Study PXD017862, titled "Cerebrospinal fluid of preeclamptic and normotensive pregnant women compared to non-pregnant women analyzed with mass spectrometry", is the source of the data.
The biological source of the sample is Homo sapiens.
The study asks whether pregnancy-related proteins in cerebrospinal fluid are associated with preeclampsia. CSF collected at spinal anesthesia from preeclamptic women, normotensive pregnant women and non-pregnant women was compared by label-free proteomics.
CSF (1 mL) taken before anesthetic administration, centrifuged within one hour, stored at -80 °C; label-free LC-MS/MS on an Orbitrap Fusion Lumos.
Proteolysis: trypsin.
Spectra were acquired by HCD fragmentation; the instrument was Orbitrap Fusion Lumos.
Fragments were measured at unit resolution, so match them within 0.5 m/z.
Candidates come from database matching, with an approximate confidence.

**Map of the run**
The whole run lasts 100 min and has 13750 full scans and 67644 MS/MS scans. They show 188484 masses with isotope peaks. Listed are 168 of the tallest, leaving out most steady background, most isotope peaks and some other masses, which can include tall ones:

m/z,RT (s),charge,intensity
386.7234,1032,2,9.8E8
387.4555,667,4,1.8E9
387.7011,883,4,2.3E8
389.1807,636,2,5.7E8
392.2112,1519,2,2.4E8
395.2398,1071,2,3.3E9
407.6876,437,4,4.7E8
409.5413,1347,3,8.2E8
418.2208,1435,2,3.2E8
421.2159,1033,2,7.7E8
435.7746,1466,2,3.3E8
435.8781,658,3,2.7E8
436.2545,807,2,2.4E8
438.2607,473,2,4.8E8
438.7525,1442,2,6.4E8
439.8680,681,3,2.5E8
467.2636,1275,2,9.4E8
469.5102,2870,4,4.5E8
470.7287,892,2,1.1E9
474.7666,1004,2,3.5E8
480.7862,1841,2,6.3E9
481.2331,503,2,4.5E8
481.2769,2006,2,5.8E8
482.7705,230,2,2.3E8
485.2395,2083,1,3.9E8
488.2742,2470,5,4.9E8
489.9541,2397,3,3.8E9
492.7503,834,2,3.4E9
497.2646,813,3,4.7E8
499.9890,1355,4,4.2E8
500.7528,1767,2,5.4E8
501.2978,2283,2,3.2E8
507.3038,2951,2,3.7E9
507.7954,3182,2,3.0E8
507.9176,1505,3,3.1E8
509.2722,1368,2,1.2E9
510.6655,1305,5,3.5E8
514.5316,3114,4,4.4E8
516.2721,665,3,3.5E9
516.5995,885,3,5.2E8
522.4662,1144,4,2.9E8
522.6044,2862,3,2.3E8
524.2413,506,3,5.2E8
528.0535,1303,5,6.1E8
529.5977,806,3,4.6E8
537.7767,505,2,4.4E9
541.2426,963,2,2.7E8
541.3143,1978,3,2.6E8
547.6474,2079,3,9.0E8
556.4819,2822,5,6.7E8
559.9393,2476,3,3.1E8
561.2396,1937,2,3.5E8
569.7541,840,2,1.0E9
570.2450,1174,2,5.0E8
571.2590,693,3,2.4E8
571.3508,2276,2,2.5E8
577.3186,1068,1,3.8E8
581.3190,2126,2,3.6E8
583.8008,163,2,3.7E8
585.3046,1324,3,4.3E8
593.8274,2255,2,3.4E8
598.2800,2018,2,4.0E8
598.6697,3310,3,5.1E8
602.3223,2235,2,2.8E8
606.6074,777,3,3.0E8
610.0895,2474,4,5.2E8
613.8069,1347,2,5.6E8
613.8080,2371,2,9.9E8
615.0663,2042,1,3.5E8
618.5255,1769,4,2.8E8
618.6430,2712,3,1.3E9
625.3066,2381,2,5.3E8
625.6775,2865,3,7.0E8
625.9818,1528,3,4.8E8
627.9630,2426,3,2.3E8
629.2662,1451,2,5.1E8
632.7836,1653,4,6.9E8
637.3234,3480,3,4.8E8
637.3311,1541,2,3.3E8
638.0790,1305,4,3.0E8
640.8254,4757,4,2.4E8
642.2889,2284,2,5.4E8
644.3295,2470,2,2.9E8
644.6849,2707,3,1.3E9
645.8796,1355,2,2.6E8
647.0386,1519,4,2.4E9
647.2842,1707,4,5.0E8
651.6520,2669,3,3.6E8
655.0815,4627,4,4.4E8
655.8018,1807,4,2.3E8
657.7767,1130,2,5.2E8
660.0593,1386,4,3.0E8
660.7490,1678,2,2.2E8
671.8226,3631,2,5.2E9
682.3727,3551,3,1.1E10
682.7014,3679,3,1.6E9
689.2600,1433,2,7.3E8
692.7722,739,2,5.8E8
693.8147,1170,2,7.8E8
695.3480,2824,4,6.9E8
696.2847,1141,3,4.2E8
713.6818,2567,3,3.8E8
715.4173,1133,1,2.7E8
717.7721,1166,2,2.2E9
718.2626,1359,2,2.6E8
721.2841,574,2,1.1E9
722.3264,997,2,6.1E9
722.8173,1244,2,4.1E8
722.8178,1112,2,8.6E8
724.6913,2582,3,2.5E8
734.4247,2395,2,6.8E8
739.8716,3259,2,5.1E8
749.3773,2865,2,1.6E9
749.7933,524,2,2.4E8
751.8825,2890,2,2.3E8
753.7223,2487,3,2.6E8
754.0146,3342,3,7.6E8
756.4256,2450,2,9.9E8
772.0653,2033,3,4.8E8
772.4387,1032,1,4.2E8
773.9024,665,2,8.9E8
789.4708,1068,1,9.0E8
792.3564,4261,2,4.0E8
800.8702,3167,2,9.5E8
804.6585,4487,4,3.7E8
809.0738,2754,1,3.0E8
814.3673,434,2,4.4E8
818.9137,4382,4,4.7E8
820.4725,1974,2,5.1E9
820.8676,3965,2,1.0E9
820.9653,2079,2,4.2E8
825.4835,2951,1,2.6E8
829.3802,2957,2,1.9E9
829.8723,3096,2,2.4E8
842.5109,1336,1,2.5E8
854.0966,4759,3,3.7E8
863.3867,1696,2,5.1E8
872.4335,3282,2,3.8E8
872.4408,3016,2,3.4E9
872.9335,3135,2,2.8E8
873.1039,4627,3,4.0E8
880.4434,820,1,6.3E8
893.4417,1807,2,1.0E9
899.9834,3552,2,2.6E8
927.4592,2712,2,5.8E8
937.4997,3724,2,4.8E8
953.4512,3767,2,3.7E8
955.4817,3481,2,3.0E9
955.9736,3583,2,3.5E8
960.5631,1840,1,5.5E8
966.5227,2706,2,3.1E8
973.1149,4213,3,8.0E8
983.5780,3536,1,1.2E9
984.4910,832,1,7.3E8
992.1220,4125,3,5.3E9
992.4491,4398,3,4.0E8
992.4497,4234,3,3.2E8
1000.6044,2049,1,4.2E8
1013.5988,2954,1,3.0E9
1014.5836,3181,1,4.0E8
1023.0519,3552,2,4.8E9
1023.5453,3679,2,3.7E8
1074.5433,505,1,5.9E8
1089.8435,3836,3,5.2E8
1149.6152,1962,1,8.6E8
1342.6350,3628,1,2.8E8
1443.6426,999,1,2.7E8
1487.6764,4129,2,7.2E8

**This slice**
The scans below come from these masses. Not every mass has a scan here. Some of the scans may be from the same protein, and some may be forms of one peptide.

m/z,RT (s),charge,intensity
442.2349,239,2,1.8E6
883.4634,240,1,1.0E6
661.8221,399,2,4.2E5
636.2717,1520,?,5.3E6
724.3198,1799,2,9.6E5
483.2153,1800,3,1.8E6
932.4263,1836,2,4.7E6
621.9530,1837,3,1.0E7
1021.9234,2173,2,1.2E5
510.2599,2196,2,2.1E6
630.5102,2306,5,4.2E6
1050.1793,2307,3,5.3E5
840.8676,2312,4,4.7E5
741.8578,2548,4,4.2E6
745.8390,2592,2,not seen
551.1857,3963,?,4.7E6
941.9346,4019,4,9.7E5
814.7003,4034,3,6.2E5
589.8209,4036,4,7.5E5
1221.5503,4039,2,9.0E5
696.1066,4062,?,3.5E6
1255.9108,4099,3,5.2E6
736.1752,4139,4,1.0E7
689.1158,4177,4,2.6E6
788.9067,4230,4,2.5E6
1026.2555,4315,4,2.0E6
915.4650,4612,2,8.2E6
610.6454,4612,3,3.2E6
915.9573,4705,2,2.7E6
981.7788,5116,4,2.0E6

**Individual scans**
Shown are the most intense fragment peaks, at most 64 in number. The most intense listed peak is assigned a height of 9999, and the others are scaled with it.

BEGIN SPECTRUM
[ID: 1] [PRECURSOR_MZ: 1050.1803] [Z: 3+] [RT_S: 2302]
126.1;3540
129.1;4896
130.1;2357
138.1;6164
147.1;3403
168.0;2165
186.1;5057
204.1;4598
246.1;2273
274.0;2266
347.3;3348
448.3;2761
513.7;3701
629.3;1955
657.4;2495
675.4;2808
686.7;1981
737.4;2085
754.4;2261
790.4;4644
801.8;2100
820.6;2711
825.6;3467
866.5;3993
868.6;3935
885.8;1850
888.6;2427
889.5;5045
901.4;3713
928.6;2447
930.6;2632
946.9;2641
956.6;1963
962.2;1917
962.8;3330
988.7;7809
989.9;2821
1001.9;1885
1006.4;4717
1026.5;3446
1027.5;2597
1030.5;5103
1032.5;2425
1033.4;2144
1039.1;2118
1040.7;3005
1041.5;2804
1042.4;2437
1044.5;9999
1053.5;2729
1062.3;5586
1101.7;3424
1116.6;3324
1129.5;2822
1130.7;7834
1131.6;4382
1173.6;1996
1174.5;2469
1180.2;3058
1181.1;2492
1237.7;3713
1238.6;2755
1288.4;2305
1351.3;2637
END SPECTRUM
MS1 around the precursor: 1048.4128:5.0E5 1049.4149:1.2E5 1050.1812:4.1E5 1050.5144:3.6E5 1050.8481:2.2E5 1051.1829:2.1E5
Ions assigned:
y1 +K	147.1
y2 +V	246.1
y3 +T	347.3
y4 +T	448.3
y6 +QV	675.4
y7 +D	790.4
y8 +V	889.5
y9 +H	1026.5
y10 +F	1173.6
b2 +GK	186.1
b5 +WER	657.4
b6 +P	754.4
b7 +F	901.4
b8 +E	1030.5
b9 +V	1129.5
b13++	801.8
b14++ +E	866.5
b17++ +EDF	1062.3
b18++ +H	1130.7
b19++ +V	1180.2
b20++ +D	1237.7
b22++ +QV	1351.3
y1-H2O	129.1
b2-H2O	168.0
b10++ or a5	629.3
b6-NH3 or b12++	737.4
b16++ or y24+++	988.7
precursor-H2O+++	1044.5
y9 13C	1027.5
Proposed peptides:
  GKWERPFEVKDTEEEDFHVDQVTTVK, very high
Source protein: Alpha-1-antitrypsin (SERPINA1, P01009)

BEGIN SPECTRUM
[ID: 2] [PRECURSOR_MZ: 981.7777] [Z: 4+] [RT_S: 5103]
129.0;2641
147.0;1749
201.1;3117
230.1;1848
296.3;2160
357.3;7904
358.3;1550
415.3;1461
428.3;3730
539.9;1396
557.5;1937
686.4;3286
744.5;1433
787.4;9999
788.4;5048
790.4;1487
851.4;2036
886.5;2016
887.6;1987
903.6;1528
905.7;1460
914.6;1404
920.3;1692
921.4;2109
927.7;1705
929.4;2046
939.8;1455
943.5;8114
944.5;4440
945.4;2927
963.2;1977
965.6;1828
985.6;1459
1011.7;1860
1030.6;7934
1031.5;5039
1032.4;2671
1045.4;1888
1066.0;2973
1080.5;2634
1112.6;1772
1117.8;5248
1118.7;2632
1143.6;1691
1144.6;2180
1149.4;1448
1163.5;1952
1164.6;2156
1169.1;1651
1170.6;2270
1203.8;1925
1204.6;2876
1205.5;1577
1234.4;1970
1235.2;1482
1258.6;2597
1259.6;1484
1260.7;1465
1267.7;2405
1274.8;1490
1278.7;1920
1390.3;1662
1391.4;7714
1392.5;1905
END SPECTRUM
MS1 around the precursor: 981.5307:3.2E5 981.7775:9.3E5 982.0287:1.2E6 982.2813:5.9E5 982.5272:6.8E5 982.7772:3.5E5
Ions assigned:
y1 +K	147.0
y3 +PL	357.3
y4 +A	428.3
y6 +EE	686.4
y7 +T	787.4
y8 +V	886.5
y9 +G	943.5
y10 +S	1030.6
y11 +L	1143.6
y12 +D	1258.6
y22++	1117.8
b2 +LS	201.1
b4 +IT	415.3
b8	851.4
b12	1278.7
b27+++	927.7
y1-H2O	129.0
b3-H2O	296.3
y3 13C	358.3
y7 13C	788.4
y9 13C	944.5
y10 13C	1031.5
y12 13C	1259.6
Proposed peptides:
  LSITGTYDLKSVLGQLGITKVFSN[Deamidated]GADLSGVTEEAPLK picked at isotope +1, high
Source protein: Alpha-1-antitrypsin (SERPINA1, P01009)

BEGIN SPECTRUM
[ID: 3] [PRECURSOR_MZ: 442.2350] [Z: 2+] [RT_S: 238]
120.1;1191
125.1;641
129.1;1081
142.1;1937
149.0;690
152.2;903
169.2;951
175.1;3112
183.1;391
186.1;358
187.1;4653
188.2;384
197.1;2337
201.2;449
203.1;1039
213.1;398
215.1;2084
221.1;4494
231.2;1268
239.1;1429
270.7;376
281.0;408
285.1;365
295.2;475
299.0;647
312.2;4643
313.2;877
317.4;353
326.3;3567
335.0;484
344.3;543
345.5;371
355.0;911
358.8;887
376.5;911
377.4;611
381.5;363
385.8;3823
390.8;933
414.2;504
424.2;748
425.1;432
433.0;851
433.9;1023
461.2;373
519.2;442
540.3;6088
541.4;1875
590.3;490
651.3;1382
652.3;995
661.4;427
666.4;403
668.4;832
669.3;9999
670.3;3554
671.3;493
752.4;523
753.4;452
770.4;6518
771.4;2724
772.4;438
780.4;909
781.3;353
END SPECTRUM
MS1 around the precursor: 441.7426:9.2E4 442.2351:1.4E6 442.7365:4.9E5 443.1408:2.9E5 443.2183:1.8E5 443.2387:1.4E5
Ions assigned:
y1 +R	175.1
y2 +H	312.2
y4 +VE	540.3
y4++	270.7
y5 +Q[Deamidated]	669.3
y6 +T	770.4
y6++	385.8
b2 +LT	215.1
b3 +Q[Deamidated]	344.3
y2-NH3	295.2
y3-NH3	424.2
y5-H2O	651.3
y6-H2O	752.4
b2-H2O	197.1
a2	187.1
b3-H2O or y5-H2O++	326.3
y4 13C	541.4
y5 13C	670.3
y6 13C	771.4
Proposed peptides:
  LTQ[Deamidated]VEHR, very high
Source protein: Pigment epithelium-derived factor (SERPINF1, P36955)

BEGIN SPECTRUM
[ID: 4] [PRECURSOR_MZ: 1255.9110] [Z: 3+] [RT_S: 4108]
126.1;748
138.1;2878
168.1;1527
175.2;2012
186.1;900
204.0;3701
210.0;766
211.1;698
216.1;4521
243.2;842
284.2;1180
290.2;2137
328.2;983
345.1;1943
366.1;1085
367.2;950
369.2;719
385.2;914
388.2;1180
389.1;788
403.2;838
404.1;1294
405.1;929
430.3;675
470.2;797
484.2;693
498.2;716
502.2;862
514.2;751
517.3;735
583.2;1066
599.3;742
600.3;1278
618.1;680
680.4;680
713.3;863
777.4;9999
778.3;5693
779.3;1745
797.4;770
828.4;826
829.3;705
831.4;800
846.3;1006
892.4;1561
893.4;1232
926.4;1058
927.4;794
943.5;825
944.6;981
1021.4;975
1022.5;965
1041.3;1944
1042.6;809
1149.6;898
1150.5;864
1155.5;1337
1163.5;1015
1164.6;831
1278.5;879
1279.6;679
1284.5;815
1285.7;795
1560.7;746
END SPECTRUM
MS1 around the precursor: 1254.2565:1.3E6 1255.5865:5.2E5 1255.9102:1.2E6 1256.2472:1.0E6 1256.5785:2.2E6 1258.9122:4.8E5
Ions assigned:
y1 +R	175.2
y2 +D	290.2
y3 +N	404.1
y4 +L	517.3
y5 +Y	680.4
y6 +P	777.4
y7 +D	892.4
y8 +E	1021.4
y9 +Q	1149.6
y10 +E	1278.5
b2 +SQ	216.1
b3 +E	345.1
b6 +TGD	618.1
b8 +LD	846.3
b18++	944.6
b3-NH3	328.2
b6-H2O	600.3
b7-H2O	713.3
b8-H2O	828.4
b11-H2O	1041.3
b12-NH3	1155.5
b13-NH3	1284.5
y6 13C	778.3
y10 13C	1279.6
b13-NH3 13C	1285.7
Proposed peptides:
  SQETGDLDVGGLQ[Deamidated]ETDKIIEVEEEQEDPYLNDR picked at isotope +1, high
Source protein: Fibulin-1 (FBLN1, P23142)

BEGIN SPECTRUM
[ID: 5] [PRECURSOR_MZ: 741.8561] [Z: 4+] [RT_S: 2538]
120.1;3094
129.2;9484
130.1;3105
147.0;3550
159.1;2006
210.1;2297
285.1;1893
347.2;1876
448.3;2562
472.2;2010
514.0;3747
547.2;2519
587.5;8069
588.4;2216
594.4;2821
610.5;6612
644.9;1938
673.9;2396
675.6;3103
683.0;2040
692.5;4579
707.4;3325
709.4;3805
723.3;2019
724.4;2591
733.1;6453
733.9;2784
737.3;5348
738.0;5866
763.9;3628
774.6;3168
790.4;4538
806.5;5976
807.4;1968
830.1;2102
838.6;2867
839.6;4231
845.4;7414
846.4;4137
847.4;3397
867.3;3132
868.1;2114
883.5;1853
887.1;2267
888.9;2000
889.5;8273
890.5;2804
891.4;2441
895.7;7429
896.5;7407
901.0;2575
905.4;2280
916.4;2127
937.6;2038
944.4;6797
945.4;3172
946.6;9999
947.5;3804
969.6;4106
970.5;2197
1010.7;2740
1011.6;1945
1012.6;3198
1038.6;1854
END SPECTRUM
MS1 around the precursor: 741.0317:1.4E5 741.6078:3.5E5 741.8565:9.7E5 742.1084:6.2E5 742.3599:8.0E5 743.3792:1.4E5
Ions assigned:
y1 +K	147.0
y3 +TV	347.2
y4 +T	448.3
y5 +V	547.2
y7 +DQ	790.4
y8 +V	889.5
y9++ +H	514.0
y15++	888.9
y16++ +D	946.6
y17++ +K	1010.7
y18+++ +V	707.4
y22+++	883.5
b3 +WER	472.2
b4++ +P	285.1
b6 +FE	845.4
b7 +V	944.4
b9++ +KD	594.4
b14++	895.7
b15++ +F	969.6
b16+++ +H	692.5
b18+++ +VD	763.9
b19+++ +Q	806.5
b20+++ +V	839.6
y16-H2O++	937.6
b14-H2O++	887.1
a7	916.4
b10++ or y11++	644.9
y12++ or b11++	709.4
y14++ or b13++	838.6
precursor-H2O++++	737.3
imm. F	120.1
b6 13C	846.4
y8 13C	890.5
b7 13C	945.4
Proposed peptides:
  WERPFEVKDTEEEDFHVDQVTTVK picked at isotope +1, high
Source protein: Alpha-1-antitrypsin (SERPINA1, P01009)

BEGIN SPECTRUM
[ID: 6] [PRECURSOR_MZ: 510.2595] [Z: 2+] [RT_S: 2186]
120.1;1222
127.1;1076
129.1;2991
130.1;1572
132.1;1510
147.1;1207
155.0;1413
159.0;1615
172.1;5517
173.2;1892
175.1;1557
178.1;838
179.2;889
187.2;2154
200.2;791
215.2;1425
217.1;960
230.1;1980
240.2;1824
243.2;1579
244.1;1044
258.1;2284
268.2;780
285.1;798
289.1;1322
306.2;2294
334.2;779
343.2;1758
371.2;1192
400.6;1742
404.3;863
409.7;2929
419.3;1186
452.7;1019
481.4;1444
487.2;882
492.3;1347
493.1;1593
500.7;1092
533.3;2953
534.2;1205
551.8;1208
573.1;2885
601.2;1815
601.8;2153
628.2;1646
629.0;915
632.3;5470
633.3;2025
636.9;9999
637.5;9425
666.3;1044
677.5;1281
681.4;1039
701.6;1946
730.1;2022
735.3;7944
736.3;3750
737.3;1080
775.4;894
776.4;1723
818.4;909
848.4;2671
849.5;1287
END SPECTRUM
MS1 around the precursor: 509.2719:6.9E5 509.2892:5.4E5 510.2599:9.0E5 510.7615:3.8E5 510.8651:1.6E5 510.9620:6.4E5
Ions assigned:
y1 +R	175.1
y2 +M	306.2
y3 +L	419.3
y4 +N	533.3
y5 +V	632.3
y6 +C	735.3
y7 +L	848.4
b2 +GN	172.1
b3 +L	285.1
b5 +CV	487.2
b6 +N	601.2
y2-NH3	289.1
b2-NH3	155.0
b3-NH3	268.2
y4 13C	534.2
y5 13C	633.3
y6 13C	736.3
y7 13C	849.5
Proposed peptides:
  GNLCVNLMR, very high
Source protein: Complement C1q subcomponent subunit B (C1QB, P02746)

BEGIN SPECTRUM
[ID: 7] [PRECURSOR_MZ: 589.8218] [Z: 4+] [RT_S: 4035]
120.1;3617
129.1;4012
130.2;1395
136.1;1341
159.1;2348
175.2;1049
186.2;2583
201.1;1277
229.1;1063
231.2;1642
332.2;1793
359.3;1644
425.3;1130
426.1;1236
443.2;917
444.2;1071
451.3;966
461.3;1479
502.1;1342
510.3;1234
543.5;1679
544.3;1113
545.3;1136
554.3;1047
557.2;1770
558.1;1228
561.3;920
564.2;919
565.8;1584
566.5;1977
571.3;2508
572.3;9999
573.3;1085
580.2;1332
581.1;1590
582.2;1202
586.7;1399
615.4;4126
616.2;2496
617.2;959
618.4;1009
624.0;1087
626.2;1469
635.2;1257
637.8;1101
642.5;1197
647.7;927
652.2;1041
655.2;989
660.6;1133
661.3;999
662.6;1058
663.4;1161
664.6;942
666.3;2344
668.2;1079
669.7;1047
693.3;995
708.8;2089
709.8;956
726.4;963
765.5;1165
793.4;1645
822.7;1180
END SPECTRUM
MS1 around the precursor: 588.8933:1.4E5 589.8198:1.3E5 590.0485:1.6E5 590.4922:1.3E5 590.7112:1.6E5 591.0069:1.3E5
Ions assigned:
y1 +R	175.2
y3 +LA	359.3
y10++	565.8
y11++ +V	615.4
y13++ +NW	765.5
y14++ +N	822.7
b2 +LD	229.1
a2	201.1
imm. W	159.1
Proposed peptides:
  LDLQEINNWVQAQMKGKLAR picked at isotope +1, very high
Source protein: Pigment epithelium-derived factor (SERPINF1, P36955)

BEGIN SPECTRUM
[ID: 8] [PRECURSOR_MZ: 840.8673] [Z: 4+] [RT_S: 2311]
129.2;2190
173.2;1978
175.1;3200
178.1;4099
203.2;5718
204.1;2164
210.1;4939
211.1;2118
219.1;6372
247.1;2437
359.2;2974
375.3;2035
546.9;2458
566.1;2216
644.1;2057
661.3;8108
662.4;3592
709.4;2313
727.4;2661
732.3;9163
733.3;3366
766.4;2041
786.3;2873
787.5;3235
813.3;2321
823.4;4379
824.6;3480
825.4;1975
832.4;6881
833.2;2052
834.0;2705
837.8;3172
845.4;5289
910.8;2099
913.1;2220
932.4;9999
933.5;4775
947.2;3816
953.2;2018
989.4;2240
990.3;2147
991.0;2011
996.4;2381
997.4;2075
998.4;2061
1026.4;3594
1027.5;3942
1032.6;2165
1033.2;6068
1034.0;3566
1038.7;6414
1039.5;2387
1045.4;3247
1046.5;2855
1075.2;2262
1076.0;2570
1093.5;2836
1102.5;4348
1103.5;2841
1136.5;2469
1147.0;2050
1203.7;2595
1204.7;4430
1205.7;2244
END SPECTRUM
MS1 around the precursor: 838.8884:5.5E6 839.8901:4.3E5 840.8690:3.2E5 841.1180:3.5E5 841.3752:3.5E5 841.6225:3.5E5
Ions assigned:
y1 +R	175.1
y5	661.3
y6 +A	732.3
y7 +L	845.4
y8 +S	932.4
y9 +I	1045.4
y10 +G	1102.5
y11 +T	1203.7
y14++ +HC[Carbamidomethyl]A	786.3
y20++	1136.5
y21++ +H	1204.7
y26+++	1038.7
b2 +M[Oxidation]V	247.1
b11++	709.4
y15-H2O++	834.0
a2	219.1
y5 13C	662.4
y6 13C	733.3
y8 13C	933.5
y10 13C	1103.5
Proposed peptides:
  M[Oxidation]VQEQC[Carbamidomethyl]C[Carbamidomethyl]HSQLEELHC[Carbamidomethyl]ATGISLANEQDR picked at isotope +1, moderate
Source protein: Fibulin-1 (FBLN1, P23142), if the peptide is right

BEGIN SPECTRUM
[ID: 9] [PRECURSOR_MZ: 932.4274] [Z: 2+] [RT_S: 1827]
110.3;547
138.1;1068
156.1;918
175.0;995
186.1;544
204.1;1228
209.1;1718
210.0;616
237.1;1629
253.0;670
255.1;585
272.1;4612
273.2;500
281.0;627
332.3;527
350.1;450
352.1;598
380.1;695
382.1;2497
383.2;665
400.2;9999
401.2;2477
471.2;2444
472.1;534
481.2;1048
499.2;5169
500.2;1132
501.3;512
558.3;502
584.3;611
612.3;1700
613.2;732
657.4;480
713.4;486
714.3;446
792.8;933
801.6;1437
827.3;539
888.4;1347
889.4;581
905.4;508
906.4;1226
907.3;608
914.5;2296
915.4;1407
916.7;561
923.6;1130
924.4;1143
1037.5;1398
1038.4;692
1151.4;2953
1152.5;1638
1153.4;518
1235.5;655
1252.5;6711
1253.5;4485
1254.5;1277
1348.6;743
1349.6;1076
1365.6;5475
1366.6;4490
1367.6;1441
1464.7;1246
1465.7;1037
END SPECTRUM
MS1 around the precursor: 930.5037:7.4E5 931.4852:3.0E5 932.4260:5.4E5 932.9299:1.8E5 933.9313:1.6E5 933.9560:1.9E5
Ions assigned:
y1 +R	175.0
y2 +P	272.1
y3 +E	401.2
y7	906.4
y8 +M	1037.5
y9 +N	1151.4
y10 +T	1252.5
y11 +I	1365.6
y12 +V	1464.7
y13++ +H	801.6
b3 +FDH	400.2
b4 +V	499.2
b5 +I	612.3
b6 +T	713.4
b7 +N	827.3
y2-NH3	255.1
y7-H2O	888.4
y10-NH3	1235.5
y11-NH3	1348.6
b3-H2O	382.1
b4-H2O	481.2
a5	584.3
precursor-H2O++	923.6
b4 13C	500.2
b5 13C	613.2
y7 13C	907.3
y8 13C	1038.4
y9 13C	1152.5
y10 13C	1253.5
y11 13C	1366.6
y12 13C	1465.7
Proposed peptides:
  FDHVITNMNNNYEPR, very high
Source protein: Complement C1q subcomponent subunit B (C1QB, P02746)

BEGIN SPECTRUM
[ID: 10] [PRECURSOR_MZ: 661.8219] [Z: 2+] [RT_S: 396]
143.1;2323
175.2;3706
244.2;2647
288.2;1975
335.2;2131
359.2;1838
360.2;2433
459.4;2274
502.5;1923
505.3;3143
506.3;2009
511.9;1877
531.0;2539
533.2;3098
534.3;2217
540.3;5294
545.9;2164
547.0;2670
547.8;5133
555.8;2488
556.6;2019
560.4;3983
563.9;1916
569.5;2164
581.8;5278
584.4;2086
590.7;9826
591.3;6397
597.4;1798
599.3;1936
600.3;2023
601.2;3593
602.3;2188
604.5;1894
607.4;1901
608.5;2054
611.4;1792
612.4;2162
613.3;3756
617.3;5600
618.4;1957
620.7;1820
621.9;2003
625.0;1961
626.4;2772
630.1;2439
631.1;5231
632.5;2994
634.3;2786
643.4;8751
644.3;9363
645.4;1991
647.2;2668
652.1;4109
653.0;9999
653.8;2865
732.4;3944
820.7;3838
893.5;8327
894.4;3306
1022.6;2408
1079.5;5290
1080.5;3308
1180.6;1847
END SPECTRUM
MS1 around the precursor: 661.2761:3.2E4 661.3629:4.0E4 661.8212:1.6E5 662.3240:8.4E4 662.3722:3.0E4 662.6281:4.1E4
Ions assigned: none
Proposed peptides: no confident match

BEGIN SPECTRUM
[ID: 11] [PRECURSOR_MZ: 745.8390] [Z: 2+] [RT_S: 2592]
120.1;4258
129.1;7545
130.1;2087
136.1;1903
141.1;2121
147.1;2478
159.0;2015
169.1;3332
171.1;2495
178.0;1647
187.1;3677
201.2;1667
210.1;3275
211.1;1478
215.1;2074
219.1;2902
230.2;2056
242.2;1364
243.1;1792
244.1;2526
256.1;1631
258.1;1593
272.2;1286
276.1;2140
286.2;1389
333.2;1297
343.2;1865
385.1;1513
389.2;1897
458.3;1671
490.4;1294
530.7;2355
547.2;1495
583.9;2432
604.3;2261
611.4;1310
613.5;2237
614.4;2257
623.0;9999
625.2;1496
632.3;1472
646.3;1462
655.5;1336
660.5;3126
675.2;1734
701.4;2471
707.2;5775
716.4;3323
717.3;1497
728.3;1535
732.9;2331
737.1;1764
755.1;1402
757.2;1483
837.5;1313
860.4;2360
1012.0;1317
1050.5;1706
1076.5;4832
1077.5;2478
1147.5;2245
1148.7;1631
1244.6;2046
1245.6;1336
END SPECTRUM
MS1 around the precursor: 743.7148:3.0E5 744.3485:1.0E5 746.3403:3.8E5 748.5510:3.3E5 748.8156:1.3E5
Ions assigned:
y1 +K	147.1
y2 +Q[Deamidated]	276.1
y3 +L	389.2
y5 +QD	632.3
y7 +DL	860.4
y9 +SE	1076.5
y10 +A	1147.5
y11 +P	1244.6
y11++	623.0
y1-H2O	129.1
y2-H2O	258.1
a2	219.1
y9 13C	1077.5
y10 13C	1148.7
y11 13C	1245.6
Proposed peptides:
  DMPASEDLQDLQ[Deamidated]K, very high
Source protein: Selenoprotein P (SELENOP, P49908)

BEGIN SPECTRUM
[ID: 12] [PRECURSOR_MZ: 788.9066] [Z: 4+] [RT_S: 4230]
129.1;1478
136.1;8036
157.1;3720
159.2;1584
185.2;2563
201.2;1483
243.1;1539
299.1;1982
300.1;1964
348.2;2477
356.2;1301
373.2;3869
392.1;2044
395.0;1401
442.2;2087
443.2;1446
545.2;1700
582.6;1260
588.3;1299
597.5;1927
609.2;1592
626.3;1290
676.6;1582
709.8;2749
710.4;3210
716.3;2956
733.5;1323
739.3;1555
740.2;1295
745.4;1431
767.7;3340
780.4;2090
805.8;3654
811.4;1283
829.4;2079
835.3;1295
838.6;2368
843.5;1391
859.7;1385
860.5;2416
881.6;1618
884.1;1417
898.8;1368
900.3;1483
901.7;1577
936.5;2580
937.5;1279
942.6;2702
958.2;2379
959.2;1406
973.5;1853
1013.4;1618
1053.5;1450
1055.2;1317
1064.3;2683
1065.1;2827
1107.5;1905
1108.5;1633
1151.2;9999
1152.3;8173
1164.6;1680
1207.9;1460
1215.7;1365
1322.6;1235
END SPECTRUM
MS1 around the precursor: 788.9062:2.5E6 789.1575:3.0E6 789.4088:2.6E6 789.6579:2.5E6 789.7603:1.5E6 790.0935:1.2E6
Ions assigned:
y3 +PQ[Deamidated]K	373.2
y5 +TA	545.2
y7 +TV	745.4
y8 +D	860.5
y9 +L	973.5
y11 +EL	1215.7
y16++	901.7
y17++ +I	958.2
y19++ +PD	1064.3
y20++ +S	1107.5
y21++ +S	1151.2
y21+++	767.7
y22++ +I	1207.9
y22+++	805.8
y24+++ +DL	881.6
b2 +AL	185.2
b3 +Y	348.2
b5 +YD	626.3
b6 +L	739.3
y1-H2O	129.1
y3-NH3	356.2
a2	157.1
y8-NH3 or y23+++	843.5
imm. Y	136.1
Proposed peptides:
  ALYYDLISSPDIHGTYKELLDTVTAPQ[Deamidated]K, high
Source protein: Pigment epithelium-derived factor (SERPINF1, P36955)

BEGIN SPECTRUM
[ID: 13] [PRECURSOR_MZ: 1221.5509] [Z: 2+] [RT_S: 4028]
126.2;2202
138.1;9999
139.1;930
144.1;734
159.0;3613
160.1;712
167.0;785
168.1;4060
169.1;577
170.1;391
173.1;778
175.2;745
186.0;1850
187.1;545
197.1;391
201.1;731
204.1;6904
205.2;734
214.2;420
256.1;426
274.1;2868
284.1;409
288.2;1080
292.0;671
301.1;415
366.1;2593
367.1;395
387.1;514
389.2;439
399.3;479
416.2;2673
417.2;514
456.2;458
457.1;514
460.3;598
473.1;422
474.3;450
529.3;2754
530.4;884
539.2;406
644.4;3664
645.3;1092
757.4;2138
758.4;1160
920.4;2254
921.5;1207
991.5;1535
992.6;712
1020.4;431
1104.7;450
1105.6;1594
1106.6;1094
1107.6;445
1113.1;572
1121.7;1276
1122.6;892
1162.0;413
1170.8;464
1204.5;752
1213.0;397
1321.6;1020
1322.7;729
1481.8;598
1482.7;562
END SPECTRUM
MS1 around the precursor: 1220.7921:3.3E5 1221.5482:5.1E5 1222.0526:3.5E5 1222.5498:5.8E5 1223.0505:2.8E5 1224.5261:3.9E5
Ions assigned:
y1 +R	175.2
y2 +L	288.2
y3 +Q	416.2
y4 +I	529.3
y5 +D	644.4
y6 +I	757.4
y7 +Y	920.4
y8 +A	991.5
y9 +N	1105.6
y11 +TD	1321.6
y12 +C[Carbamidomethyl]	1481.8
y19++	1121.7
b2 +SL	201.1
b3 +W	387.1
y3-NH3	399.3
b11-H2O	1204.5
a2	173.1
a4	474.3
imm. W	159.0
y3 13C	417.2
y4 13C	530.4
y5 13C	645.3
y7 13C	921.5
y8 13C	992.6
y9 13C	1106.6
y11 13C	1322.7
y12 13C	1482.7
Proposed peptides:
  SLWN[Deamidated]GDTGEC[Carbamidomethyl]TDNAYIDIQLR, high
  SLWNGDTGEC[Carbamidomethyl]TDN[Deamidated]AYIDIQLR, very low
Source protein: Kininogen-1 (KNG1, P01042)

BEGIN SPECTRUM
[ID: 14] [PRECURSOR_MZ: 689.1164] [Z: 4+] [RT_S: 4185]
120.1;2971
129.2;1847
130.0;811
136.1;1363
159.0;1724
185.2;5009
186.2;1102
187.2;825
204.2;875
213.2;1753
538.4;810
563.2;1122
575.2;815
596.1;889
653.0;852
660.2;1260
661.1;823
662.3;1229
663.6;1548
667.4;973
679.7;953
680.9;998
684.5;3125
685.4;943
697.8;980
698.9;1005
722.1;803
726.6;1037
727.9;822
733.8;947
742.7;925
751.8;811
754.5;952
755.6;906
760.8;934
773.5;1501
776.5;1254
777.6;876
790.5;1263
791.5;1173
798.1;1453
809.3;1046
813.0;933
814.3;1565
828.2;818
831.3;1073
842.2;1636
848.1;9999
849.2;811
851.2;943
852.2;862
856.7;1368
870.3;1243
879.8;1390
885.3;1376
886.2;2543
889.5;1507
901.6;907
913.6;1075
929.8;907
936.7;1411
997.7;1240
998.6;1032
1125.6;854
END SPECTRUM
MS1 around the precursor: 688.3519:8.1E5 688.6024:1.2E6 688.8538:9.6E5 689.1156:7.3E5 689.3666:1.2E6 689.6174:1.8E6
Ions assigned:
y2 +GK	204.2
y6	662.3
y7 +Q	790.5
y8 +V	889.5
y9++ +W	538.4
y11++ +NN[Deamidated]	653.0
y21+++	814.3
y22+++ +T	848.1
b2 +VL	213.2
y1-H2O	129.2
a2	185.2
y7-NH3 or b14-H2O++	773.5
precursor-H2O++++	684.5
imm. W	159.0
Proposed peptides:
  VLTGNPRLDLQEINN[Deamidated]WVQAQMKGK, low
  VLTGNPRLDLQ[Deamidated]EINNWVQAQMKGK, very low
  VLTGNPRLDLQEIN[Deamidated]NWVQAQMKGK, very low
  VLTGN[Deamidated]PRLDLQEINNWVQAQMKGK, very low
Source protein: Pigment epithelium-derived factor (SERPINF1, P36955)

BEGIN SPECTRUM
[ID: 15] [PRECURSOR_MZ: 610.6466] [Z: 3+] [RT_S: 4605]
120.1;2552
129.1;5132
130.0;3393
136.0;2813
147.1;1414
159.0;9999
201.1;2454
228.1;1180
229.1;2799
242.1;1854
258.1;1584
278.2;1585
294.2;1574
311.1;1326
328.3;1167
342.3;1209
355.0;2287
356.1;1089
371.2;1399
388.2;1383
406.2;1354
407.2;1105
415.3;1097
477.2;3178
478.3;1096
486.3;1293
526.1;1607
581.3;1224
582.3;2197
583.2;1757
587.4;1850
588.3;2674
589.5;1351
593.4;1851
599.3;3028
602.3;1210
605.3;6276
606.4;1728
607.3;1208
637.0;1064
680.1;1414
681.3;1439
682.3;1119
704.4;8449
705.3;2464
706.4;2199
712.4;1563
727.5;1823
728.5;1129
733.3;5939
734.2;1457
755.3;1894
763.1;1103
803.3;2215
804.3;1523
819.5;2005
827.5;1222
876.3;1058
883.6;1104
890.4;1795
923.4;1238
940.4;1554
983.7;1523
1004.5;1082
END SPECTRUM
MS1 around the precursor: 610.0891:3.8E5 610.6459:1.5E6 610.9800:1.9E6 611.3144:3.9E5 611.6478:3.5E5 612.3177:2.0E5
Ions assigned:
y1 +K	147.1
y2 +M	278.2
y3 +Q	406.2
y4 +A	477.2
y5 +Q	605.3
y6 +V	704.4
y7 +W	890.4
y8 +N	1004.5
b2 +LD	229.1
b3 +L	342.3
b5 +QE	599.3
b6 +I	712.4
b8 +NN	940.4
y1-H2O	129.1
y3-H2O	388.2
a2	201.1
imm. W	159.0
y4 13C	478.3
y5 13C	606.4
y6 13C	705.3
Proposed peptides:
  LDLQEINNWVQAQMK, very high
Source protein: Pigment epithelium-derived factor (SERPINF1, P36955)

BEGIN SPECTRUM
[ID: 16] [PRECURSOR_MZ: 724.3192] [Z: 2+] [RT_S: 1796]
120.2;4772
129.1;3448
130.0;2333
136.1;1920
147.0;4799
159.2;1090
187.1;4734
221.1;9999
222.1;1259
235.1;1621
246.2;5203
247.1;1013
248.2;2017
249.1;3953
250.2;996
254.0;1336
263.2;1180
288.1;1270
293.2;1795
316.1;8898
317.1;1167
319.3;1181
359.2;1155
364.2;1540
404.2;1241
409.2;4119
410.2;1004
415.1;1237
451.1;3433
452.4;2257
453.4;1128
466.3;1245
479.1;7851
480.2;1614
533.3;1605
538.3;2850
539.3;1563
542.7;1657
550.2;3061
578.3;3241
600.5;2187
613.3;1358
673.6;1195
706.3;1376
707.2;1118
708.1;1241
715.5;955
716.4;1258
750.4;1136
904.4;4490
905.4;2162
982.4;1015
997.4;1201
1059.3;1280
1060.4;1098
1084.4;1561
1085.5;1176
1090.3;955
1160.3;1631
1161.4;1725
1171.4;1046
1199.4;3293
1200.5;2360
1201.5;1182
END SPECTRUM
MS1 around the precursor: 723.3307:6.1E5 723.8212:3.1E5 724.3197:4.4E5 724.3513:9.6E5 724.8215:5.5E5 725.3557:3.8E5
Ions assigned:
y1 +K	147.0
y2 +T	248.2
y3 +A	319.3
y4 +F	466.3
y5 +F	613.3
y6 +H	750.4
y8 +SC[Carbamidomethyl]	997.4
y9 +S	1084.4
y9++	542.7
y10 +D	1199.4
b2 +TF	249.1
b3 +D	364.2
b4 +S	451.1
b5 +S	538.3
b8 +C[Carbamidomethyl]HF	982.4
y1-H2O	129.1
a2	221.1
precursor-H2O++	715.5
imm. F	120.2
y9 13C	1085.5
Proposed peptides:
  TFDSSC[Carbamidomethyl]HFFATK, very high
Source protein: SPARC (SPARC, P09486)

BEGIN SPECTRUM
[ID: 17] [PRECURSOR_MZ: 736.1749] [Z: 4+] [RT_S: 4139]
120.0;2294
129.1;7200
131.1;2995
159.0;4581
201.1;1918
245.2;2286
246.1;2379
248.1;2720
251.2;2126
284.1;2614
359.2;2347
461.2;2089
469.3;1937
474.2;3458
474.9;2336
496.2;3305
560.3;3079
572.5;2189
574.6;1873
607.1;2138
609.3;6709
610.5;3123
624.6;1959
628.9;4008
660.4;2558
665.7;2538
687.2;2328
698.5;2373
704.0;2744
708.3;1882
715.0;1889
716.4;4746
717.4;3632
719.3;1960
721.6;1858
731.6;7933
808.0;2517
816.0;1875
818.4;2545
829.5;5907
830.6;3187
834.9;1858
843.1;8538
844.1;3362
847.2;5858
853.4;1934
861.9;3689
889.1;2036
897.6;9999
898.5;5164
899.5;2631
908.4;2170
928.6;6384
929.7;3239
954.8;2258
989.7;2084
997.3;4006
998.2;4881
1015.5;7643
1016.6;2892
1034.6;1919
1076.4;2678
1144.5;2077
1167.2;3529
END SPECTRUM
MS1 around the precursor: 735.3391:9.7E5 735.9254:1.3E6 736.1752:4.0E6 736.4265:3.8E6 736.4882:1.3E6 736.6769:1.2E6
Ions assigned:
y2 +TK	248.1
y7	716.4
y8 +L	829.5
y9 +V	928.6
y10 +S	1015.5
y11++ +K	572.5
y12++ +L	628.9
y15++ +TYD	818.4
y16++ +G	847.2
y17++ +T	897.6
y19++ +SI	997.3
y23+++	816.0
b2 +SA	159.0
b3 +S	246.1
b4 +L	359.2
b5 +H	496.2
b6 +L	609.3
b9++ +PKL	474.2
b10 +S	1034.6
b11++ +I	574.6
b14++ +TGT	704.0
b16++ +YD	843.1
y1-H2O	129.1
a2	131.1
y19+++ or b19-H2O+++	665.7
precursor-H2O++++	731.6
b6 13C	610.5
y8 13C	830.6
y9 13C	929.7
Proposed peptides:
  SASLHLPKLSITGTYDLKSVLGQLGITK picked at isotope +1, high
Source protein: Alpha-1-antitrypsin (SERPINA1, P01009)

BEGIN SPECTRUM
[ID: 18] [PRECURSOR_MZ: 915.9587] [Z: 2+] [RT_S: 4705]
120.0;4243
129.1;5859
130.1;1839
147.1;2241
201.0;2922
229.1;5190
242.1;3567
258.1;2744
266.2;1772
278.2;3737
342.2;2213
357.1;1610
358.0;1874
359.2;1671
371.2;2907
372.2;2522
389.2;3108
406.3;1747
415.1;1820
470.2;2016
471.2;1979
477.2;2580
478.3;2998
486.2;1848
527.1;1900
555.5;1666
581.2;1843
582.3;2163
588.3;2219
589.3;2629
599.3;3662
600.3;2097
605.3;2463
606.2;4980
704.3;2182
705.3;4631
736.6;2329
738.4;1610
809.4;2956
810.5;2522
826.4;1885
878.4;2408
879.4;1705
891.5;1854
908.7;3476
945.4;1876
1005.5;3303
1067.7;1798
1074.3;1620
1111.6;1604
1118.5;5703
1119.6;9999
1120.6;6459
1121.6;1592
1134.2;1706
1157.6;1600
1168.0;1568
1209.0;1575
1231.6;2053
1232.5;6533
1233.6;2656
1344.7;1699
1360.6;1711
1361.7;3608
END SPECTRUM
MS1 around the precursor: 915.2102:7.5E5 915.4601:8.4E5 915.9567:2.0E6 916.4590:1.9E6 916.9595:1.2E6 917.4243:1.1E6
Against scan 15, this peptide measures about 0.98 Da heavier. Recurring here: that scan's b2, b3, b5, y1, y2, y3 and y4.
Ions assigned:
y1 +K	147.1
y2 +M	278.2
y3 +Q	406.3
y4 +A	477.2
y5 +Q[Deamidated]	606.2
y6 +V	705.3
y7 +W	891.5
y8 +N	1005.5
y9 +N	1119.6
y10 +I	1232.5
y11 +E	1361.7
b2 +LD	229.1
b3 +L	342.2
b4 +Q	470.2
b5 +E	599.3
b7 +IN	826.4
y1-H2O	129.1
y5-H2O	588.3
y5-NH3	589.3
b5-H2O	581.2
b5-NH3	582.3
b7-NH3	809.4
a2	201.0
y9 13C	1120.6
y10 13C	1233.6
Proposed peptides:
  LDLQEINNWVQ[Deamidated]AQMK, moderate
  LDLQEINNWVQAQ[Deamidated]MK, very low
Source protein: Pigment epithelium-derived factor (SERPINF1, P36955)

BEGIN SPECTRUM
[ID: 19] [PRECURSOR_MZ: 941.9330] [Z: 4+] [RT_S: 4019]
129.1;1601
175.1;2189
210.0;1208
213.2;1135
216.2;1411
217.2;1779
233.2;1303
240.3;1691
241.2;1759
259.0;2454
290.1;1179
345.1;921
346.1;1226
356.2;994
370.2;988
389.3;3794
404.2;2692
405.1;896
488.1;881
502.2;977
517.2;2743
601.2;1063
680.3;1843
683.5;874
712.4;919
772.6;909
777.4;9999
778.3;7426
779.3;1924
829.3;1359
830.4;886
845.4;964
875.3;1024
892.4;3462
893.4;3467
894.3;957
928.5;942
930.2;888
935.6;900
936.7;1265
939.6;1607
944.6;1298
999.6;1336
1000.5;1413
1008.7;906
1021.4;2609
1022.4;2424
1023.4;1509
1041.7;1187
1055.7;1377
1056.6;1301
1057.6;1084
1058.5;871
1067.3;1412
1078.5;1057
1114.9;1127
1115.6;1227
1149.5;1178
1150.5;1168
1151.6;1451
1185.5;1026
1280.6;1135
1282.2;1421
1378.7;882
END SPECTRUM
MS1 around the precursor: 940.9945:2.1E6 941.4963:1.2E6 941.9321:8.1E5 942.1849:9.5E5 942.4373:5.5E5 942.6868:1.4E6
Ions assigned:
y1 +R	175.1
y2 +D	290.1
y3 +N	404.2
y4 +L	517.2
y5 +Y	680.3
y6 +P	777.4
y6++	389.3
y7 +D	892.4
y8 +E	1021.4
y9 +Q	1149.5
y15++	939.6
b2 +SQ[Deamidated]	217.2
b3 +E	346.1
b18++	944.6
b21++ +IEV	1114.9
y7-NH3	875.3
b6-H2O	601.2
b8-H2O	829.3
b18-H2O++	935.6
y3 13C	405.1
b8-H2O 13C	830.4
Proposed peptides:
  SQ[Deamidated]ETGDLDVGGLQETDKIIEVEEEQEDPYLNDR, moderate
Source protein: Fibulin-1 (FBLN1, P23142), if the peptide is right

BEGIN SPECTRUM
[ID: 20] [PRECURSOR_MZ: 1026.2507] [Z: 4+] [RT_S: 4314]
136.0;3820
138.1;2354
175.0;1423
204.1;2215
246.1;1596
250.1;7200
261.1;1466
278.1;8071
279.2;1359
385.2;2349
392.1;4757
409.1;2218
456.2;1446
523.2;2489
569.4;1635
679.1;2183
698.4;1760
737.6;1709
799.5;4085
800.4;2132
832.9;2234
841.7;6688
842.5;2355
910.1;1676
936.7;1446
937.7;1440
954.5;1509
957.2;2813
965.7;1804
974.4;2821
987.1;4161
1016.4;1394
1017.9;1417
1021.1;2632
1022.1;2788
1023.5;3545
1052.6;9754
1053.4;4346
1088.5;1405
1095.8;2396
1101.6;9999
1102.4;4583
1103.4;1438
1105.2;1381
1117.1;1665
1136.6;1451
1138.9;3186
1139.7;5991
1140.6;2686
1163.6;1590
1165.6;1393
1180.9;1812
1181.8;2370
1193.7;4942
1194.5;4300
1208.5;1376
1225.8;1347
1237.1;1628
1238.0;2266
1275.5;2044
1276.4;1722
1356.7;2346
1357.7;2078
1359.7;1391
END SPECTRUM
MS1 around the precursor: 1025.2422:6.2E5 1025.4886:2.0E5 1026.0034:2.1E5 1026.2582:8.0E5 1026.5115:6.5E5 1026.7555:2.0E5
Ions assigned:
y1 +R	175.0
y3 +PL	385.2
y4 +A	456.2
y5 +L	569.4
y6 +E	698.4
y7 +T	799.5
y8 +H	936.7
y9 +S	1023.5
y10 +L	1136.6
y12 +GY	1356.7
y12++	679.1
y15++ +PID	841.7
y17++ +QH	974.4
y19++ +LD	1088.5
y25+++	987.1
y27+++ +PV	1052.6
y29+++ +IF	1139.7
y30+++ +Y	1193.7
y32+++ +NM	1275.5
b2 +NY	278.1
b3 +N	392.1
b4 +M	523.2
b2-NH3	261.1
a2	250.1
y16++ or b22-H2O+++	910.1
y28+++ or b27+++	1101.6
imm. Y	136.0
y7 13C	800.4
y12 13C	1357.7
Proposed peptides:
  NYNMYIFPVHWQFGQ[Deamidated]LDQHPIDGYLSHTELAPLR picked at isotope +1, low
  NYNMYIFPVHWQ[Deamidated]FGQLDQHPIDGYLSHTELAPLR picked at isotope +1, low
Source protein: SPARC (SPARC, P09486)

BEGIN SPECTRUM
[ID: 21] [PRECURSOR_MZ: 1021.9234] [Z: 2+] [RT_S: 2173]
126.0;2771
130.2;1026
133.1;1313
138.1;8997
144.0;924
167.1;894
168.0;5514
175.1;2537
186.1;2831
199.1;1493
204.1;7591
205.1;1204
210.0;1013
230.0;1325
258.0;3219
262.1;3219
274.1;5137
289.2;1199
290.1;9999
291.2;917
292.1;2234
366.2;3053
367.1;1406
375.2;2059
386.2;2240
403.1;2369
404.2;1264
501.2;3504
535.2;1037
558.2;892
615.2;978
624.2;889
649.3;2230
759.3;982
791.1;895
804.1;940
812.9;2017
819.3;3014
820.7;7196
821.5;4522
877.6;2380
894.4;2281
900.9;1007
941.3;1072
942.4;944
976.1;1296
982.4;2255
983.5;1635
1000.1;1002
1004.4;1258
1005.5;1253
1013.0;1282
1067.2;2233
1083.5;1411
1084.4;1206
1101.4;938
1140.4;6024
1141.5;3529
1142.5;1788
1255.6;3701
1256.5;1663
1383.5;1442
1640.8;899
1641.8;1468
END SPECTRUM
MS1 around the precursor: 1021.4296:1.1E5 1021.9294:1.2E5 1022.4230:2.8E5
Ions assigned:
y1 +R	175.1
y4 +C[Carbamidomethyl]AE	535.2
y5 +N	649.3
y7 +GL	819.3
y8 +Y	982.4
y9 +T	1083.5
y10 +G	1140.4
y11 +D	1255.6
y12 +Q	1383.5
y14 +PC[Carbamidomethyl]	1640.8
y14++	820.7
y15++ +L	877.6
b2 +C[Carbamidomethyl]E	290.1
b3 +L	403.1
a1	133.1
a2	262.1
y3 or a3	375.2
precursor-H2O++	1013.0
y8 13C	983.5
y9 13C	1084.4
y10 13C	1141.5
y11 13C	1256.5
Proposed peptides:
  C[Carbamidomethyl]ELPC[Carbamidomethyl]QDGTYGLNC[Carbamidomethyl]AER, very high
Source protein: Multiple epidermal growth factor-like domains protein 10 (MEGF10, Q96KG7)

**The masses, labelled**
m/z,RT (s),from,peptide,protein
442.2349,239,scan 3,LTQ[Deamidated]VEHR,SERPINF1
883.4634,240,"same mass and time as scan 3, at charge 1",LTQ[Deamidated]VEHR,SERPINF1
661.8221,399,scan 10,not assigned,-
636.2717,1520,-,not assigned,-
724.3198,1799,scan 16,TFDSSC[Carbamidomethyl]HFFATK,SPARC
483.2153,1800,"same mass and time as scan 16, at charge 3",TFDSSC[Carbamidomethyl]HFFATK,SPARC
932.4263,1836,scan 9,FDHVITNMNNNYEPR,C1QB
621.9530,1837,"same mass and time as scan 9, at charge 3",FDHVITNMNNNYEPR,C1QB
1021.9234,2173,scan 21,C[Carbamidomethyl]ELPC[Carbamidomethyl]QDGTYGLNC[Carbamidomethyl]AER,MEGF10
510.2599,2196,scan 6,GNLCVNLMR,C1QB
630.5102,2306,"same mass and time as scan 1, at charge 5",GKWERPFEVKDTEEEDFHVDQVTTVK,SERPINA1
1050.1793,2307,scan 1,GKWERPFEVKDTEEEDFHVDQVTTVK,SERPINA1
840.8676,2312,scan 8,M[Oxidation]VQEQC[Carbamidomethyl]C[Carbamidomethyl]HSQLEELHC[Carbamidomethyl]ATGISLANEQDR picked at isotope +1 (uncertain),"FBLN1, if the peptide is right"
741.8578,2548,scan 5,WERPFEVKDTEEEDFHVDQVTTVK picked at isotope +1,SERPINA1
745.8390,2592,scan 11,DMPASEDLQDLQ[Deamidated]K,SELENOP
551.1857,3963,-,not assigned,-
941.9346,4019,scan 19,SQ[Deamidated]ETGDLDVGGLQETDKIIEVEEEQEDPYLNDR (uncertain),"FBLN1, if the peptide is right"
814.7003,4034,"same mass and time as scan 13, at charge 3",SLWN[Deamidated]GDTGEC[Carbamidomethyl]TDNAYIDIQLR (site uncertain),KNG1
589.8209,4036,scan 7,LDLQEINNWVQAQMKGKLAR picked at isotope +1,SERPINF1
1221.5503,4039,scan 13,SLWN[Deamidated]GDTGEC[Carbamidomethyl]TDNAYIDIQLR (site uncertain),KNG1
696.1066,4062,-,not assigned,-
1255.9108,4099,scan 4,SQETGDLDVGGLQ[Deamidated]ETDKIIEVEEEQEDPYLNDR picked at isotope +1,FBLN1
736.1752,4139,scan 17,SASLHLPKLSITGTYDLKSVLGQLGITK picked at isotope +1,SERPINA1
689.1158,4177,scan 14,VLTGNPRLDLQEINN[Deamidated]WVQAQMKGK (site uncertain),SERPINF1
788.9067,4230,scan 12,ALYYDLISSPDIHGTYKELLDTVTAPQ[Deamidated]K,SERPINF1
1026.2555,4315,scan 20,NYNMYIFPVHWQFGQ[Deamidated]LDQHPIDGYLSHTELAPLR picked at isotope +1 (uncertain),SPARC
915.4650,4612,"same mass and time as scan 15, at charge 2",LDLQEINNWVQAQMK,SERPINF1
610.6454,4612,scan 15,LDLQEINNWVQAQMK,SERPINF1
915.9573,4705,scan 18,LDLQEINNWVQ[Deamidated]AQMK (site uncertain),SERPINF1
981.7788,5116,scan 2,LSITGTYDLKSVLGQLGITKVFSN[Deamidated]GADLSGVTEEAPLK picked at isotope +1,SERPINA1

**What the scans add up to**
- Scans 1, 2, 5 and 17: 4 peptides of Alpha-1-antitrypsin (SERPINA1, P01009). These scans cover residues 216-241 and 307-352 of its 418 residues.
- Scans 3, 7, 12, 14, 15 and 18: 5 peptides of Pigment epithelium-derived factor (SERPINF1, P36955). These scans cover residues 107-134, 168-194 and 353-359 of its 418 residues.
- Scans 6 and 9: 2 peptides of Complement C1q subcomponent subunit B (C1QB, P02746). These scans cover residues 142-156 and 178-186 of its 253 residues.
- Scans 16 and 20: 2 peptides of SPARC (SPARC, P09486). These scans cover residues 118-129 and 223-256 of its 303 residues.